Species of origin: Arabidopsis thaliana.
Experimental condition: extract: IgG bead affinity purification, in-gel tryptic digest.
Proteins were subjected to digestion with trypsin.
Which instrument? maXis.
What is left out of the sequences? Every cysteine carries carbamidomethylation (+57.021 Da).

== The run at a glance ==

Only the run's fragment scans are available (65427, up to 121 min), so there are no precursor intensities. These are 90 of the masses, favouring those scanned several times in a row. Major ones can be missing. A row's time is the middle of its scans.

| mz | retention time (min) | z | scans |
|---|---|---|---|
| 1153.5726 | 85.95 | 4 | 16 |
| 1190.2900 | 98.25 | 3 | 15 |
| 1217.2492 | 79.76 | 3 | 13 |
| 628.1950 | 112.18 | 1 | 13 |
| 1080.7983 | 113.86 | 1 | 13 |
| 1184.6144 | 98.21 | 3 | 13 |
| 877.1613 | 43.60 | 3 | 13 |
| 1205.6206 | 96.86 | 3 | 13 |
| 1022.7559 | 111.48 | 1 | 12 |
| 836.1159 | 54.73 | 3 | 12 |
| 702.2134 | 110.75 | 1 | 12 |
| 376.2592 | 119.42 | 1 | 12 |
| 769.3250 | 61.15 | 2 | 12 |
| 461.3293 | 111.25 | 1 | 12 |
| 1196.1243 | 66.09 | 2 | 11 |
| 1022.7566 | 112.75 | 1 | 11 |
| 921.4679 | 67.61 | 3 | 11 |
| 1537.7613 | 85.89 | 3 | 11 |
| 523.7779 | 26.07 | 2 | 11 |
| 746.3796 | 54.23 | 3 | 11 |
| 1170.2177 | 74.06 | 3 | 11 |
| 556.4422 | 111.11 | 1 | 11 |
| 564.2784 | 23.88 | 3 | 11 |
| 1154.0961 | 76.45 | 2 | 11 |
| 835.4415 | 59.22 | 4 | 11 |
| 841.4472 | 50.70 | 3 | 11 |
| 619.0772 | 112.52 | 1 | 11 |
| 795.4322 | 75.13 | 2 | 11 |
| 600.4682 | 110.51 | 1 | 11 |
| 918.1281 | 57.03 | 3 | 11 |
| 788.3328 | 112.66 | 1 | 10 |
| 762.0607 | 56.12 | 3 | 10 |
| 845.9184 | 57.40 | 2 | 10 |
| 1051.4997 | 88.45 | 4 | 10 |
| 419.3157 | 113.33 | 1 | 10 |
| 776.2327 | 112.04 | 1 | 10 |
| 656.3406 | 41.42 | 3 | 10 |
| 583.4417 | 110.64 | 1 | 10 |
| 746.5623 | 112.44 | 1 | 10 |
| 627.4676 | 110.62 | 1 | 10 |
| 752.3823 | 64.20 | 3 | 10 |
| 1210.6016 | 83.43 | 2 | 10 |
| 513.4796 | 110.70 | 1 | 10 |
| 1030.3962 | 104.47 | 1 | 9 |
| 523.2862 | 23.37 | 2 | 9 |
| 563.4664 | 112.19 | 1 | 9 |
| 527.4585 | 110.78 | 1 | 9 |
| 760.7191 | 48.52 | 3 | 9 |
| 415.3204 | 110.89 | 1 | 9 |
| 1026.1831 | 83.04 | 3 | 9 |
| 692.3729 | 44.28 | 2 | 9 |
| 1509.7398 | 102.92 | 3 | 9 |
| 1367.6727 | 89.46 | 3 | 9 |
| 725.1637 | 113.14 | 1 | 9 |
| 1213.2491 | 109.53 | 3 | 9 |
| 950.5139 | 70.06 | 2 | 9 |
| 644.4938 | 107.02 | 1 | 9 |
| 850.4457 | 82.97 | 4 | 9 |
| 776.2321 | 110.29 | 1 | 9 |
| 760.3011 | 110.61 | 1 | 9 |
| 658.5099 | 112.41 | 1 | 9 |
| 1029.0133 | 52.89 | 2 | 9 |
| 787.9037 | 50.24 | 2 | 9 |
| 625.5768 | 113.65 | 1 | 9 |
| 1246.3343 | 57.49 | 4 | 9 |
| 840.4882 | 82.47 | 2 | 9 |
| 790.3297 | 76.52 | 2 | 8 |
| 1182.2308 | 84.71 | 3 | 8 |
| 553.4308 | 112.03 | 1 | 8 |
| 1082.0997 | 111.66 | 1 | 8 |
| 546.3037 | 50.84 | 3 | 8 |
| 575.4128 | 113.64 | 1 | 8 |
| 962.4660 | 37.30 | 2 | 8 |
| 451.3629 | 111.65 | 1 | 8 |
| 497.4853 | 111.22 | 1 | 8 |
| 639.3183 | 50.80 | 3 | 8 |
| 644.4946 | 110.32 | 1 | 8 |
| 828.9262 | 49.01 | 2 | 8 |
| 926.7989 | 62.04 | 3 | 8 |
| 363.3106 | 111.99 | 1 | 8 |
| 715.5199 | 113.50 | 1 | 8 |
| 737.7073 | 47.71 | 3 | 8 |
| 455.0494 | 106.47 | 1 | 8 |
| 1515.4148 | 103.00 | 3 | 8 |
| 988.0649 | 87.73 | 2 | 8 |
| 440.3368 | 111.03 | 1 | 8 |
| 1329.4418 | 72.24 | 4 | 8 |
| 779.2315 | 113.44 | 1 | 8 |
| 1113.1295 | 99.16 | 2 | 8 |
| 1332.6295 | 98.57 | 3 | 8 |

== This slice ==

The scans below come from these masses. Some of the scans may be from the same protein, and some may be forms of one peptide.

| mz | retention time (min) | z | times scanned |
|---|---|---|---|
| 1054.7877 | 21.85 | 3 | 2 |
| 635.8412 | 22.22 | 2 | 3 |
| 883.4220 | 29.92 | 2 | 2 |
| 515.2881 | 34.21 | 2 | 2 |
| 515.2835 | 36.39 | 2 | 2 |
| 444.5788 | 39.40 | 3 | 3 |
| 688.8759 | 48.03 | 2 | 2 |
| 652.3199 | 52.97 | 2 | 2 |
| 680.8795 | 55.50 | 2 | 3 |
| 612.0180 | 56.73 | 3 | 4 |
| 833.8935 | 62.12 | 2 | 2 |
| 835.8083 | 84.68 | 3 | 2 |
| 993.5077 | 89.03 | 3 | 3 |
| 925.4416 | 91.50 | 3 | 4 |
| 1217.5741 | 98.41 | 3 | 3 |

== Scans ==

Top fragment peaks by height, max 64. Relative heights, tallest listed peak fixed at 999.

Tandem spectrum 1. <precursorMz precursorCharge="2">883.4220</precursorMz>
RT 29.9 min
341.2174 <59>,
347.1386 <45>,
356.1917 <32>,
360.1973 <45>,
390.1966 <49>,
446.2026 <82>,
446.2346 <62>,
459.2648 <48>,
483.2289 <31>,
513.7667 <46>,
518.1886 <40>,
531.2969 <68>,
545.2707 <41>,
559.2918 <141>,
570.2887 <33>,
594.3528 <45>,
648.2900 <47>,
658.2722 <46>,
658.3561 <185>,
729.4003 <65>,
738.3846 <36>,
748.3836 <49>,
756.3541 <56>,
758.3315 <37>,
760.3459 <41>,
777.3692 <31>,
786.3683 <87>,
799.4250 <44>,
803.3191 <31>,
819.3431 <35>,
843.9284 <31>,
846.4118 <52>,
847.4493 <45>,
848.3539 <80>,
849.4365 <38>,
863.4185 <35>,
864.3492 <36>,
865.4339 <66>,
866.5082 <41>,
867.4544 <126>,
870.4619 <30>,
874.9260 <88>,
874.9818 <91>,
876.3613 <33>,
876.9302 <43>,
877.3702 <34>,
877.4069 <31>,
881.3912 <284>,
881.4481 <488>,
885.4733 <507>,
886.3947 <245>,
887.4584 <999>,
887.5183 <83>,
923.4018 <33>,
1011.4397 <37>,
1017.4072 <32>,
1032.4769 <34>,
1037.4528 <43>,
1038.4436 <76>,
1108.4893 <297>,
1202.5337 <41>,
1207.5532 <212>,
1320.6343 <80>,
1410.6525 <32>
Possible sequences:
* AQM(ox)VLVANTSSSN(deam)GDVR	0.95
Assignments:
| m/z | ion |
|---|---|
| 347.1386 | b3 |
| 360.1973 | int. M(ox)VL |
| 446.2026 | b4 |
| 446.2346 | y4 |
| 459.2648 | int. M(ox)VLV |
| 531.2969 | a5 |
| 559.2918 | b5 |
| 648.2900 | y6 |
| 658.3561 | b6 |
| 729.4003 | b7 |
| 874.9260 | precursor-NH3^2 |
| 923.4018 | y9 |
| 1037.4528 | y10 |
| 1108.4893 | y11 |
| 1207.5532 | y12 |
| 1320.6343 | b13 |

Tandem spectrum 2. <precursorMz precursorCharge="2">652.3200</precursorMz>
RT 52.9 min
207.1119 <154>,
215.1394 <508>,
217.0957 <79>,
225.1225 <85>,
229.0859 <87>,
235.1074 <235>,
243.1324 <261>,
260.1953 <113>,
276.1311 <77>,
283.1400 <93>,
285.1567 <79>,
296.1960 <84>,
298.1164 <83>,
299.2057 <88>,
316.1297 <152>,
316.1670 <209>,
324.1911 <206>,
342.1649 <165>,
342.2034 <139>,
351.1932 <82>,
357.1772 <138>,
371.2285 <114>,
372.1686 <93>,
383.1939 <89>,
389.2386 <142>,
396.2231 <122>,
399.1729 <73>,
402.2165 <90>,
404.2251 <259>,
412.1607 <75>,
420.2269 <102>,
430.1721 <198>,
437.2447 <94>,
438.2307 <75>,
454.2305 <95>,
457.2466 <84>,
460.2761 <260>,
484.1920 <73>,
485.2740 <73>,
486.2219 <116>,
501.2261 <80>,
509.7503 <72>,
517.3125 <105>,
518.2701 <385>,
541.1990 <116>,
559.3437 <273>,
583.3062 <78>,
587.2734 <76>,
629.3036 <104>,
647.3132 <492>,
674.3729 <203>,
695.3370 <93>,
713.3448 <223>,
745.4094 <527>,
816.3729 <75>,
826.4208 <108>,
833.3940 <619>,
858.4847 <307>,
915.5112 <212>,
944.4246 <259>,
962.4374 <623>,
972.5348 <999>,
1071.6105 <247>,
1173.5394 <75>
Possible sequences:
* ELVEWENWAK	0.99
Assignments:
| m/z | ion |
|---|---|
| 215.1394 | a2 |
| 225.1225 | b2-H2O |
| 243.1324 | b2 |
| 324.1911 | b3-H2O |
| 342.2034 | b3 |
| 372.1686 | int. NWA |
| 404.2251 | y3 |
| 412.1607 | int. WEN-H2O |
| 430.1721 | int. WEN |
| 518.2701 | y4 |
| 629.3036 | y5-H2O |
| 647.3132 | y5 |
| 816.3729 | y6-NH3 |
| 833.3940 | y6 |
| 944.4246 | y7-H2O |
| 962.4374 | y7 |

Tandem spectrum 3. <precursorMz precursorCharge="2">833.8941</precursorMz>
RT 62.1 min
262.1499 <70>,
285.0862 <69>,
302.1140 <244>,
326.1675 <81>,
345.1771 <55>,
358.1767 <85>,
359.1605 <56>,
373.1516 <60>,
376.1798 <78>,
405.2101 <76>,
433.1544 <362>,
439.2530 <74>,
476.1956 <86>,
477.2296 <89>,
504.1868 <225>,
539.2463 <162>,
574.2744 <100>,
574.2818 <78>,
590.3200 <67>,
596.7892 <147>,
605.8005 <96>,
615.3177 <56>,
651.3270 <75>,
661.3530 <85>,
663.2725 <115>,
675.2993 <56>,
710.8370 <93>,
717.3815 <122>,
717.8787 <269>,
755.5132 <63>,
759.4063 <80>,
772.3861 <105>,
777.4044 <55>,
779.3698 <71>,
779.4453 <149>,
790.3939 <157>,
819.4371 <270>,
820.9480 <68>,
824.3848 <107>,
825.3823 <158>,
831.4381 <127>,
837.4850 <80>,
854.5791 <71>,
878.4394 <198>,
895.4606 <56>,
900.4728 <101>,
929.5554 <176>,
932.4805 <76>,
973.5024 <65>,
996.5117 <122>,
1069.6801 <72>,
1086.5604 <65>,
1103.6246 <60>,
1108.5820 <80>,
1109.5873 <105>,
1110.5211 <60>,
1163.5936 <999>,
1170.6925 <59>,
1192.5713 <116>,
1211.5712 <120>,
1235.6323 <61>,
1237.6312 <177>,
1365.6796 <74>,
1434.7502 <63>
Possible sequences:
* WDMAPYIEAIDSQK	0.99
Assignments:
| m/z | ion |
|---|---|
| 302.1140 | b2 |
| 345.1771 | y3-NH3 |
| 433.1544 | b3 |
| 476.1956 | a4 |
| 477.2296 | y4 |
| 504.1868 | b4 |
| 590.3200 | y5 |
| 661.3530 | y6 |
| 772.3861 | y7-H2O |
| 790.3939 | y7 |
| 825.3823 | precursor-NH3^2 |
| 1163.5936 | y10 |
| 1365.6796 | y12 |

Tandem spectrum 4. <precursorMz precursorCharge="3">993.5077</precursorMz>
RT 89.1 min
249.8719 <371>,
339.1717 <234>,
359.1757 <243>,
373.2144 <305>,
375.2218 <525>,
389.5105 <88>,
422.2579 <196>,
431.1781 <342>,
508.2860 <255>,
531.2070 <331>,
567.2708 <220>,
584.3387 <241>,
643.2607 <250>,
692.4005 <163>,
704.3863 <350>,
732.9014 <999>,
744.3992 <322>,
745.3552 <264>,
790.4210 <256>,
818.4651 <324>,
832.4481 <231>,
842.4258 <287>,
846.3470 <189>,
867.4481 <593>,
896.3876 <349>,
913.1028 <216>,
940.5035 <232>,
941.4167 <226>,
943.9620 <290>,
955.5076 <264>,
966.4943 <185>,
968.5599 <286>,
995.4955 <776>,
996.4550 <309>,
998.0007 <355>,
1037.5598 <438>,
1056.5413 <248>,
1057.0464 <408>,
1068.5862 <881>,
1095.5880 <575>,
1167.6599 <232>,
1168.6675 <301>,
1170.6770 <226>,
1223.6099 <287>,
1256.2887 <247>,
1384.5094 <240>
Possible sequences:
* LILGDSELNLVDTVDSAEQVYSELLDK	0.90
Assignments:
| m/z | ion |
|---|---|
| 375.2218 | y3 |
| 431.1781 | int. DTVD |
| 704.3863 | y6 |
| 867.4481 | y7 |
| 955.5076 | b9 |
| 1068.5862 | b10 |
| 1167.6599 | b11 |
| 1168.6675 | b11 isotope |
| 1223.6099 | y10 |

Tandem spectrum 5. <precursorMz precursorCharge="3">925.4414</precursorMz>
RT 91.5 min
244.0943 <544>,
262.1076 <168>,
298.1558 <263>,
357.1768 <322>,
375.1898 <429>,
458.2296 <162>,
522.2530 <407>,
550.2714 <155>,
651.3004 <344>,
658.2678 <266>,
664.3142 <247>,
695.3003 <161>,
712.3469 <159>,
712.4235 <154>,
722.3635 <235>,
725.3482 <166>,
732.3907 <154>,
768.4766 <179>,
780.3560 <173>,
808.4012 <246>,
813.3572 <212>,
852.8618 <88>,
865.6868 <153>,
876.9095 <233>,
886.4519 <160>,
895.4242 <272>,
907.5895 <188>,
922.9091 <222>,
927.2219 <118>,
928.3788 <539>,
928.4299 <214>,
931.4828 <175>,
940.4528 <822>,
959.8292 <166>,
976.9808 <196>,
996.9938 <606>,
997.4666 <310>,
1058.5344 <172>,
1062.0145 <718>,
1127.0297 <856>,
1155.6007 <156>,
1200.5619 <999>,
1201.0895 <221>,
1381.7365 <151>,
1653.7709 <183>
Possible sequences:
* SSSLFEMLQVYMAEAIDHFGELEK	0.90
Assignments:
| m/z | ion |
|---|---|
| 244.0943 | b3-H2O |
| 262.1076 | b3 |
| 357.1768 | b4-H2O |
| 375.1898 | b4 |
| 522.2530 | b5 |
| 651.3004 | b6 |
| 722.3635 | y6 |
| 895.4242 | b8 |
| 940.4528 | y16^2 |
| 996.9938 | y17^2 |
| 1127.0297 | y19^2 |
| 1200.5619 | y20^2 |

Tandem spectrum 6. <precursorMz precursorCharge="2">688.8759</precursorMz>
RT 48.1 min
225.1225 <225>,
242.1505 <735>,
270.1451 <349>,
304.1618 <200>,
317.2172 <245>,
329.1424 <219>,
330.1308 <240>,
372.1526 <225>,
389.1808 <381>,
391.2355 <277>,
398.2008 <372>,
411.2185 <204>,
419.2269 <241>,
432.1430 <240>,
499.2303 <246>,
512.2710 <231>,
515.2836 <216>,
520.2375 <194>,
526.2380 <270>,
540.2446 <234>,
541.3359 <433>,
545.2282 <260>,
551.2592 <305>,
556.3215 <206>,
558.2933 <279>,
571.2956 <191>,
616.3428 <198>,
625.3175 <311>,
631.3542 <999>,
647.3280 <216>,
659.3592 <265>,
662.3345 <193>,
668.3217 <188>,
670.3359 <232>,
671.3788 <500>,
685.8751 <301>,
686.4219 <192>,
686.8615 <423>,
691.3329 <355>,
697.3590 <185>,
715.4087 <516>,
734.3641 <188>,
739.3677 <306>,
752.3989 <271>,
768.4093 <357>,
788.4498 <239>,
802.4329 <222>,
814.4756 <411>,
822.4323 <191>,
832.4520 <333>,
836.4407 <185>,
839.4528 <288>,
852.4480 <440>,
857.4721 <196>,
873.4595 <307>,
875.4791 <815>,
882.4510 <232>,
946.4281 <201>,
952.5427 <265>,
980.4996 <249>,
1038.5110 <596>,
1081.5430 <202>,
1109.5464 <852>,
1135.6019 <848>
Possible sequences:
* IQLM(ox)SVGSDLLGK	0.90
Assignments:
| m/z | ion |
|---|---|
| 225.1225 | b2-NH3 |
| 242.1505 | b2 |
| 317.2172 | y3 |
| 571.2956 | b5-H2O |
| 671.3788 | y7-H2O |
| 788.4498 | y8 |
| 857.4721 | y9-H2O |
| 875.4791 | y9 |
| 1135.6019 | y11 |

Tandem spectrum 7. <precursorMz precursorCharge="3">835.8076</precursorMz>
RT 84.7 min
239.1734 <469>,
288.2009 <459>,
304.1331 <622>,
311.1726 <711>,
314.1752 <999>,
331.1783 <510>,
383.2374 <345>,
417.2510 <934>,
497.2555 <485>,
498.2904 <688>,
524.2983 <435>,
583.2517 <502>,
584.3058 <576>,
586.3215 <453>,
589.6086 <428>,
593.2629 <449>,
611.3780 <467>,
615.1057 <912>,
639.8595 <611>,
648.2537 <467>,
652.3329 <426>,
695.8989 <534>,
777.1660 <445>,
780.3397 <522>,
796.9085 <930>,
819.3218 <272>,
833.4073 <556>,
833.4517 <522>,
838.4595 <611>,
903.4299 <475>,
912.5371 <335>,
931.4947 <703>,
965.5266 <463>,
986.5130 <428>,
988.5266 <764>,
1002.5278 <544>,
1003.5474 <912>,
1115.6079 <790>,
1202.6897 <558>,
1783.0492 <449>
Possible sequences:
* DSVPLKPVEQALILAQCLLIER	0.60
* anything else	0.40
Assignments:
| m/z | ion |
|---|---|
| 417.2510 | y3 |
| 695.8989 | b13^2 |
| 931.4947 | y7 |
| 965.5266 | b9 |
| 988.5266 | b18^2 |
| 1002.5278 | y8 |
| 1115.6079 | y9 |

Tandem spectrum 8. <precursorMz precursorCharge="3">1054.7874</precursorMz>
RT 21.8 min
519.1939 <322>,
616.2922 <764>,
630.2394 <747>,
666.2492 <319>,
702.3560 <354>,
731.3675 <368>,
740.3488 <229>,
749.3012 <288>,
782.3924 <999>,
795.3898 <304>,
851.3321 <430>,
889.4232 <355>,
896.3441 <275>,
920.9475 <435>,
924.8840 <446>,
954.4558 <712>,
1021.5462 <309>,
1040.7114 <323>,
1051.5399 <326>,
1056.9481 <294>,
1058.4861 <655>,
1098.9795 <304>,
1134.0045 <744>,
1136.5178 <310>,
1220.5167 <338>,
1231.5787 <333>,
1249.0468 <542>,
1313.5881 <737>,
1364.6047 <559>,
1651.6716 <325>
Possible sequences:
* SSSSSTETEASSDESTETKPCTATPAETQR	0.60
* anything else	0.40
Assignments:
| m/z | ion |
|---|---|
| 616.2922 | y11^2 |
| 666.2492 | b7 |
| 749.3012 | b8-H2O |
| 795.3898 | y14^2 |
| 889.4232 | y16^2 |
| 896.3441 | b9 |
| 1134.0045 | y21^2 |
| 1231.5787 | y11 |
| 1249.0468 | y23^2 |
| 1313.5881 | y24^2 |

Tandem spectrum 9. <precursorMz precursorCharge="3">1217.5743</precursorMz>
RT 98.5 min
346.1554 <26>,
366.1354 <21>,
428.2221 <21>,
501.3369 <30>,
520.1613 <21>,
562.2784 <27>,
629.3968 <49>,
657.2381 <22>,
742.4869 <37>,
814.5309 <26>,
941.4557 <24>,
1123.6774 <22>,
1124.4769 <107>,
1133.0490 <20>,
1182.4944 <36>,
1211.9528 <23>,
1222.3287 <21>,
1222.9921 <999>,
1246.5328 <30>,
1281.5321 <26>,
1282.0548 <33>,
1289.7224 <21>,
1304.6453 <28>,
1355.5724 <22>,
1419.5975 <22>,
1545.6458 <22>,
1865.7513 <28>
Possible sequences:
* DSWQMWENFSHVAMDVGNIDQAFEAIQQILK	0.60
* anything else	0.40
Assignments:
| m/z | ion |
|---|---|
| 501.3369 | y4 |
| 629.3968 | y5 |
| 742.4869 | y6 |
| 1124.4769 | b19^2 |
| 1281.5321 | b22^2 |
| 1419.5975 | b24^2 |

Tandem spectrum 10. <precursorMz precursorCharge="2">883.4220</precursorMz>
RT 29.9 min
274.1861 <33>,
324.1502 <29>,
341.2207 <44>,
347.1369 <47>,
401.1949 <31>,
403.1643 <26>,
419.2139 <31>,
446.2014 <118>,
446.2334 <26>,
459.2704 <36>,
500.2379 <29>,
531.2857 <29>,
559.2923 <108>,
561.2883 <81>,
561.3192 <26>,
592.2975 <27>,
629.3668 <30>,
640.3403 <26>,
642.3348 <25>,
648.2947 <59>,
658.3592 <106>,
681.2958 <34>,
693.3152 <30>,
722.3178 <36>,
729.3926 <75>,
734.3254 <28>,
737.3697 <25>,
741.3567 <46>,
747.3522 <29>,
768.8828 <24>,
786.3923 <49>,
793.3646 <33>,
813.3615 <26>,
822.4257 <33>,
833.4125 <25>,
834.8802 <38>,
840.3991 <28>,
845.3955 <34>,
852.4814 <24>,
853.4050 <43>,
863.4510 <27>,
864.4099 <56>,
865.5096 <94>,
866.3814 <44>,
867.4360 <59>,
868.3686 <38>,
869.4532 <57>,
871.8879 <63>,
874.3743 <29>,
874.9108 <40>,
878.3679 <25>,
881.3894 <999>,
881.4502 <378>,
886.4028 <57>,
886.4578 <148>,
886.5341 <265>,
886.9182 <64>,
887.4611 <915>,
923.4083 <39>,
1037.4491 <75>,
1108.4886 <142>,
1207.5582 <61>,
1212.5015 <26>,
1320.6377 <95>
The same precursor as scan 1 and at about the same time. Recurring here: scan 1's b6, b7, y4, y6, y9, y10, y11 and y12.
Possible sequences:
* AQM(ox)VLVANTSSSN(deam)GDVR	0.95
Assignments:
| m/z | ion |
|---|---|
| 274.1861 | y2 |
| 347.1369 | b3 |
| 403.1643 | y8-NH3^2 |
| 446.2014 | b4 |
| 446.2334 | y4 |
| 559.2923 | b5 |
| 640.3403 | b6-H2O |
| 648.2947 | y6 |
| 658.3592 | b6 |
| 729.3926 | b7 |
| 874.9108 | precursor-NH3^2 |
| 923.4083 | y9 |
| 1037.4491 | y10 |
| 1108.4886 | y11 |
| 1207.5582 | y12 |
| 1320.6377 | y13 |

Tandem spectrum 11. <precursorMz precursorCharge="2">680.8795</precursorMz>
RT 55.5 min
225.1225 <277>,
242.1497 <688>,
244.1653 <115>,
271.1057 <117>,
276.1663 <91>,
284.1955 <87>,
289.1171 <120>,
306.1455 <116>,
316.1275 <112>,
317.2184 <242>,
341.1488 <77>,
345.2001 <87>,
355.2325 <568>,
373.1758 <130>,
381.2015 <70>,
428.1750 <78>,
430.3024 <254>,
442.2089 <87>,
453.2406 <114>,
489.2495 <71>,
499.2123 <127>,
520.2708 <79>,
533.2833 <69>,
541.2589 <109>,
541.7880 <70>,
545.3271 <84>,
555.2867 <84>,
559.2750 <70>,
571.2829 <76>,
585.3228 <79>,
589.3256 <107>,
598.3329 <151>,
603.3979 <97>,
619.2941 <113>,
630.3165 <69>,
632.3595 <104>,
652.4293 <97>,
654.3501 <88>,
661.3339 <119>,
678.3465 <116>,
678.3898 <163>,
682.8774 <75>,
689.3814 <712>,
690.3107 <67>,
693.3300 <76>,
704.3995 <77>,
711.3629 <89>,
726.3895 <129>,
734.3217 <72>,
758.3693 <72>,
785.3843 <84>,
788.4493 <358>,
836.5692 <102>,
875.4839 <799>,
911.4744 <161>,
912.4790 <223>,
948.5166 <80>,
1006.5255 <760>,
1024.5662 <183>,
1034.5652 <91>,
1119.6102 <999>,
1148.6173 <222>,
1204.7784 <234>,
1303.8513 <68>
Relative to scan 6, the neutral mass is about 15.99 Da lighter. Shared peaks include that scan's b2, y3, y8 and y9. Moved by the same mass: that scan's y11 to 1119.6102.
Possible sequences:
* IQLMSVGSDLLGK	0.99
Assignments:
| m/z | ion |
|---|---|
| 225.1225 | b2-NH3 |
| 242.1497 | b2 |
| 284.1955 | int. LLG |
| 317.2184 | y3 |
| 345.2001 | y7^2 |
| 355.2325 | b3 |
| 430.3024 | y4 |
| 545.3271 | y5 |
| 632.3595 | y6 |
| 689.3814 | y7 |
| 788.4493 | y8 |
| 875.4839 | y9 |
| 1006.5255 | y10 |
| 1119.6102 | y11 |

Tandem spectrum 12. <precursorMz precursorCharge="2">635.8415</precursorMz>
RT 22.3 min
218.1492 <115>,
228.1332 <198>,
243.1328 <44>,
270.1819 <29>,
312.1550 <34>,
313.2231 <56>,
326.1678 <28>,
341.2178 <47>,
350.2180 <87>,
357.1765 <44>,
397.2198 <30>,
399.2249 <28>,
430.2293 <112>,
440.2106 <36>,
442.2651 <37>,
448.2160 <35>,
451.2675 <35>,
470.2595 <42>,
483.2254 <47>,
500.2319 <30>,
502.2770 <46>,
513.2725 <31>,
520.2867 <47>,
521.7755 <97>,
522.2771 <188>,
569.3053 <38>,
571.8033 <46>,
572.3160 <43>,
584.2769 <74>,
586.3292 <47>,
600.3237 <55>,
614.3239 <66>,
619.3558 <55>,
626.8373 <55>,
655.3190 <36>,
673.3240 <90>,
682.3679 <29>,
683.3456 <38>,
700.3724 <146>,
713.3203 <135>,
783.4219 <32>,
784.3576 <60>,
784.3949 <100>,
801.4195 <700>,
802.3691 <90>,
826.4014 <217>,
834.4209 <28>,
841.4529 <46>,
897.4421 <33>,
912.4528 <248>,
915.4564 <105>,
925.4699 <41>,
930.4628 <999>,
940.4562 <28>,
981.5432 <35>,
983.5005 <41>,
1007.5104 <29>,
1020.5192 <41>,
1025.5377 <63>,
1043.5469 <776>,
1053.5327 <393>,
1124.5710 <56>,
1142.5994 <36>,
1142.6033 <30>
Possible sequences:
* LNIENRTAPDK	0.85
* LNIENTRAPDK	0.10
Two adjacent residues could be the other way round.
Assignments (best match):
| m/z | ion |
|---|---|
| 228.1332 | b2 |
| 243.1328 | int. IE |
| 313.2231 | a3 |
| 341.2178 | b3 |
| 357.1765 | int. NIE |
| 430.2293 | y4 |
| 442.2651 | a4 |
| 470.2595 | b4 |
| 522.2771 | y9^2 |
| 626.8373 | precursor-H2O^2 |
| 784.3949 | y7-NH3 |
| 801.4195 | y7 |
| 841.4529 | b7 |
| 912.4528 | y8-H2O |
| 930.4628 | y8 |
| 1025.5377 | y9-H2O |
| 1043.5469 | y9 |
| 1124.5710 | b10 |

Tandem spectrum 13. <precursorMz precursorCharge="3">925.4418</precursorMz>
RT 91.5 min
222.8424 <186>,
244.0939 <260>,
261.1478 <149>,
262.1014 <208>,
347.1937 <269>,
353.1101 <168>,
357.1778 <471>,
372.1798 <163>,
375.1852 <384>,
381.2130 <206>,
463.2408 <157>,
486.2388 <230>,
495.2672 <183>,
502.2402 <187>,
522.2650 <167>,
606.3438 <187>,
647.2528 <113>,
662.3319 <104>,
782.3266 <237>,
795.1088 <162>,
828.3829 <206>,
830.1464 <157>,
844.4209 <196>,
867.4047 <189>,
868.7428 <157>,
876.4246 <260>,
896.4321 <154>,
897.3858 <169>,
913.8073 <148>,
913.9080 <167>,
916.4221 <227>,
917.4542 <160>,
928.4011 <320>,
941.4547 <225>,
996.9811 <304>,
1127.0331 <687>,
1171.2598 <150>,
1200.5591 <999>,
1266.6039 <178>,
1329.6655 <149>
The same precursor as scan 5 and at about the same time. The peaks in common include scan 5's b3, b4, b5, y17^2, y19^2 and y20^2.
Possible sequences:
* SSSLFEMLQVYMAEAIDHFGELEK	0.60
* anything else	0.40
Assignments:
| m/z | ion |
|---|---|
| 244.0939 | b3-H2O |
| 262.1014 | b3 |
| 357.1778 | b4-H2O |
| 375.1852 | b4 |
| 522.2650 | b5 |
| 782.3266 | b7 |
| 867.4047 | y15-H2O^2 |
| 876.4246 | y15^2 |
| 996.9811 | y17^2 |
| 1127.0331 | y19^2 |
| 1200.5591 | y20^2 |

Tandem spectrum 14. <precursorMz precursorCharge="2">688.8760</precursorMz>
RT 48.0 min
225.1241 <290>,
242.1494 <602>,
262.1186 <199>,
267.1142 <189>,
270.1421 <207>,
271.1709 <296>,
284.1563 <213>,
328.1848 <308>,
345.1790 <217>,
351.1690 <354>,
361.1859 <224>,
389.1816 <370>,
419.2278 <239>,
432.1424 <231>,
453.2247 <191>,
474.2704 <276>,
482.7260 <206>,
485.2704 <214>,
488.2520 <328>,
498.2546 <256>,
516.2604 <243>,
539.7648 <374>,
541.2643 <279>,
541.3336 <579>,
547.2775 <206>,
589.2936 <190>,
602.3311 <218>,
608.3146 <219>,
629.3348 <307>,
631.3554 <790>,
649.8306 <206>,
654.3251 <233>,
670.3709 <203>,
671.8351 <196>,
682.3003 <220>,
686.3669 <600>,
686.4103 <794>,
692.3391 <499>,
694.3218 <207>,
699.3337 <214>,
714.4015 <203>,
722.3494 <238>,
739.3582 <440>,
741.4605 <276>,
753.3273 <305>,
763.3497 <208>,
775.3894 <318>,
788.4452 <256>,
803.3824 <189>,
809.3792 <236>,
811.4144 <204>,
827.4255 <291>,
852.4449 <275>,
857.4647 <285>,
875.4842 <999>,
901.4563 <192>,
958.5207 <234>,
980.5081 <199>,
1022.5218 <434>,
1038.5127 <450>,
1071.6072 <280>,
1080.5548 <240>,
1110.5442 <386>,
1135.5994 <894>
Same precursor as scan 6 and at about the same time. Recurring here: scan 6's b2, y8, y9 and y11.
Possible sequences:
* IQLM(ox)SVGSDLLGK	0.90
Assignments:
| m/z | ion |
|---|---|
| 225.1241 | b2-NH3 |
| 242.1494 | b2 |
| 389.1816 | int. QLM(ox) |
| 589.2936 | b5 |
| 670.3709 | b6-H2O |
| 788.4452 | y8 |
| 857.4647 | y9-H2O |
| 875.4842 | y9 |
| 958.5207 | y10-CH4SO |
| 1022.5218 | y10 |
| 1071.6072 | y11-CH4SO |
| 1135.5994 | y11 |

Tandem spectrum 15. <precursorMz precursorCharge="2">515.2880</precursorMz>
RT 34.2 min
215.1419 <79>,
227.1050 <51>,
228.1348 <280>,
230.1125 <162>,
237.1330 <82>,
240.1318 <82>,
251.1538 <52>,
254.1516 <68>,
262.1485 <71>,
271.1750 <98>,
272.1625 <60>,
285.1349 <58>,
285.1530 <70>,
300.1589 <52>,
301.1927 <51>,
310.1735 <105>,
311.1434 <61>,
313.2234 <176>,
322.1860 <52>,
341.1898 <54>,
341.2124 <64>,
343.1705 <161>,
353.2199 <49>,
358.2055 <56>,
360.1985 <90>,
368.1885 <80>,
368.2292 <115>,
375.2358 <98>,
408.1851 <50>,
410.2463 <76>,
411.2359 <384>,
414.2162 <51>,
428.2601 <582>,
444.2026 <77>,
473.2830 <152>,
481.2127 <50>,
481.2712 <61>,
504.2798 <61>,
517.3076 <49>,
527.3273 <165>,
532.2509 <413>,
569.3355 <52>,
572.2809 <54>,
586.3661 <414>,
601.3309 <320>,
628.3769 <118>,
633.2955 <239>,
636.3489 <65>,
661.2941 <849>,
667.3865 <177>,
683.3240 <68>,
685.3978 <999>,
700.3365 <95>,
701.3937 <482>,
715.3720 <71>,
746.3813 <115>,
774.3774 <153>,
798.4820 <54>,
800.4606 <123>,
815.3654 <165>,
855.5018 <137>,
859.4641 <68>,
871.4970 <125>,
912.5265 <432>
Possible sequences:
* SAAVDLINAR	0.99
Assignments:
| m/z | ion |
|---|---|
| 230.1125 | b3 |
| 343.1705 | y3-NH3 |
| 360.1985 | y3 |
| 473.2830 | y4 |
| 569.3355 | y5-NH3 |
| 586.3661 | y5 |
| 701.3937 | y6 |
| 800.4606 | y7 |
| 871.4970 | y8 |

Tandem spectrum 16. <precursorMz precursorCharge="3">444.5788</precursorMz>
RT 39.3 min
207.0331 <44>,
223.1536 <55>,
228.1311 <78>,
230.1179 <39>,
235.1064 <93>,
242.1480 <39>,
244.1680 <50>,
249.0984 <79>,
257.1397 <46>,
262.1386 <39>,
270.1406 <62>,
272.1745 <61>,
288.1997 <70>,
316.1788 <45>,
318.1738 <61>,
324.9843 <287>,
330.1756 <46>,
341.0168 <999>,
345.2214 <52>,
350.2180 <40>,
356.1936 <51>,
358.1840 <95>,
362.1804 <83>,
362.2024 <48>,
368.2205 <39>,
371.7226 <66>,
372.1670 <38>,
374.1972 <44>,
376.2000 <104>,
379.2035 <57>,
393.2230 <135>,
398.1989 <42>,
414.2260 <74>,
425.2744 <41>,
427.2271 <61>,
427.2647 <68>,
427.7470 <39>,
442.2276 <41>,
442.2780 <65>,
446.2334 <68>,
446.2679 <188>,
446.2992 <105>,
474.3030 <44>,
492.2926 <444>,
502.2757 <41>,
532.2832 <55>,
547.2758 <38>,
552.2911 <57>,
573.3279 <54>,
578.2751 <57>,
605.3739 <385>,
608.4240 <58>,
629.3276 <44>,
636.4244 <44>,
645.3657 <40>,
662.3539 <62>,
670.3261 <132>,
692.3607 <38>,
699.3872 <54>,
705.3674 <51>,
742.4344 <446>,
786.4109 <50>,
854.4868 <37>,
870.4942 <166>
Possible sequences:
* FSNLQHLVFAR	0.99
Assignments:
| m/z | ion |
|---|---|
| 235.1064 | b2 |
| 350.2180 | int. HLV |
| 356.1936 | int. NLQ |
| 371.7226 | y6^2 |
| 376.2000 | y3-NH3 |
| 393.2230 | y3 |
| 492.2926 | y4 |
| 605.3739 | y5 |
| 742.4344 | y6 |
| 870.4942 | y7 |

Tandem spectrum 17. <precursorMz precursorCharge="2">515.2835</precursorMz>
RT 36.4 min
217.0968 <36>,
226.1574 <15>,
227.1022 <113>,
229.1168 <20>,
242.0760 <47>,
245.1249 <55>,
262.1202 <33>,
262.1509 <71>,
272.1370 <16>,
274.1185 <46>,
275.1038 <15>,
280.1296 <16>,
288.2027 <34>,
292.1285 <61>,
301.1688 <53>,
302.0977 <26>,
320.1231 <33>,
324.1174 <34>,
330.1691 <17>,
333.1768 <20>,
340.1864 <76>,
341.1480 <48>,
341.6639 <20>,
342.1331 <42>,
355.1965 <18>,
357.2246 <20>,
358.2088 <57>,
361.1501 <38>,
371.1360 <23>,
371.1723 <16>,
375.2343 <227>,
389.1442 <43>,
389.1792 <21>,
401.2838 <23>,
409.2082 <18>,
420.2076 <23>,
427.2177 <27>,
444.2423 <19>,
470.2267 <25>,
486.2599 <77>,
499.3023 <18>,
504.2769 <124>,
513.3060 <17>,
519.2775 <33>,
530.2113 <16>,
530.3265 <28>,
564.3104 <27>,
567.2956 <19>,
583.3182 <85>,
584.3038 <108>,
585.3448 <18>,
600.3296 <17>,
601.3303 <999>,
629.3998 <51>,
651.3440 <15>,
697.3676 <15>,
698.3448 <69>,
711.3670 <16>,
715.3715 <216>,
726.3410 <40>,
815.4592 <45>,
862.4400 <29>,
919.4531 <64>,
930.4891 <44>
Possible sequences:
* VDGEVEILR	0.90
Assignments:
| m/z | ion |
|---|---|
| 288.2027 | y2 |
| 401.2838 | y3 |
| 513.3060 | y4-NH3 |
| 530.3265 | y4 |
| 629.3998 | y5 |
| 815.4592 | y7 |
| 930.4891 | y8 |

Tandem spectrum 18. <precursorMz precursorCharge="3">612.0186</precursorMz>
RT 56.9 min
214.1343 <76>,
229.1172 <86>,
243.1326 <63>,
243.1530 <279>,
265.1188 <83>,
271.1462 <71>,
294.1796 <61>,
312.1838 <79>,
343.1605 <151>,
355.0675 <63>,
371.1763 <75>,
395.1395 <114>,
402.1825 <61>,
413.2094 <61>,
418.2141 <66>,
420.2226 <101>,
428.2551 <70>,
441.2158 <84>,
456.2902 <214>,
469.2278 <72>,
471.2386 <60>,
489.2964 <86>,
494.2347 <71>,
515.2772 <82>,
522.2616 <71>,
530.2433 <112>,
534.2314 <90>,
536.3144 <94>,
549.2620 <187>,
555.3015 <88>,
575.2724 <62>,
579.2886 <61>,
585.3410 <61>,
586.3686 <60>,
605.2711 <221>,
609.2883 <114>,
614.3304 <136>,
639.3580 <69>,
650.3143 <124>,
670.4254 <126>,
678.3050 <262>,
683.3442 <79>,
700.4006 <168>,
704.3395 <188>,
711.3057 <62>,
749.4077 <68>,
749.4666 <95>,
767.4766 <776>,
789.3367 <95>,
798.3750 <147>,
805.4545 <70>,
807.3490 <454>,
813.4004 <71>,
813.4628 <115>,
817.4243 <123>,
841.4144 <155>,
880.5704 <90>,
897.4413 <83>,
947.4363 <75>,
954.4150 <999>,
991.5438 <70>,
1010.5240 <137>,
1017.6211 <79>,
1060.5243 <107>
Possible sequences:
* IPLCYAVHLPTIPALR	0.90
Assignments:
| m/z | ion |
|---|---|
| 456.2902 | y4 |
| 670.4254 | y6 |
| 749.4666 | y7-H2O |
| 767.4766 | y7 |
| 817.4243 | b7 |
| 880.5704 | y8 |
| 1017.6211 | y9 |

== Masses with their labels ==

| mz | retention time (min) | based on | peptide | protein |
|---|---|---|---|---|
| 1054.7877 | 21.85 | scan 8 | SSSSSTETEASSDESTETKPCTATPAETQR (uncertain) | Uncharacterized protein (A0A178UJH9), if the peptide is right |
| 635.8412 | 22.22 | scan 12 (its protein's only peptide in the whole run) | LNIENRTAPDK | ZCF37 (A0A5S9TNG5) (rests on one peptide) |
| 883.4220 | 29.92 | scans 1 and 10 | AQM(ox)VLVANTSSSN(deam)GDVR | Uncharacterized protein (A0A178UJH9) |
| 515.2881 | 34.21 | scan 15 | SAAVDLINAR | Uncharacterized protein (A0A178UJH9) |
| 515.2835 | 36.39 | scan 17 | VDGEVEILR | Uncharacterized protein (A0A178UJH9) |
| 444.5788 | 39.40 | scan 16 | FSNLQHLVFAR | Uncharacterized protein (A0A178UJH9) |
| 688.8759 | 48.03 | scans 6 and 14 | IQLM(ox)SVGSDLLGK | Uncharacterized protein (A0A178UJH9) |
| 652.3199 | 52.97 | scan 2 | ELVEWENWAK | Uncharacterized protein (A0A178UJH9) |
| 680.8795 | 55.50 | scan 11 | IQLMSVGSDLLGK | Uncharacterized protein (A0A178UJH9) |
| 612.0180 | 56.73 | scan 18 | IPLCYAVHLPTIPALR | Uncharacterized protein (A0A178UJH9) |
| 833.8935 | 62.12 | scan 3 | WDMAPYIEAIDSQK | Uncharacterized protein (A0A178UJH9) |
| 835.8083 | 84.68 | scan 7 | DSVPLKPVEQALILAQCLLIER (uncertain) | Uncharacterized protein (A0A178UJH9), if the peptide is right |
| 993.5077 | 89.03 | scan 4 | LILGDSELNLVDTVDSAEQVYSELLDK | Uncharacterized protein (A0A178UJH9) |
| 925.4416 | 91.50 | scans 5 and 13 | SSSLFEMLQVYMAEAIDHFGELEK | Uncharacterized protein (A0A178UJH9) |
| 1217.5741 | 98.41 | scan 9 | DSWQMWENFSHVAMDVGNIDQAFEAIQQILK (uncertain) | Uncharacterized protein (A0A178UJH9), if the peptide is right |

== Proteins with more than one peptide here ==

- Scans 1, 2, 3, 4, 5, 6, 10, 11, 14, 15, 16, 17 and 18: 10 peptides of Uncharacterized protein (AXX17_At5g16920, A0A178UJH9). These scans cover residues 2-10, 72-98, 157-190, 233-256, 327-343, 411-424, 474-489 and 529-538 of its 899 residues. Scans 7, 8, 9 and 13 may belong here too.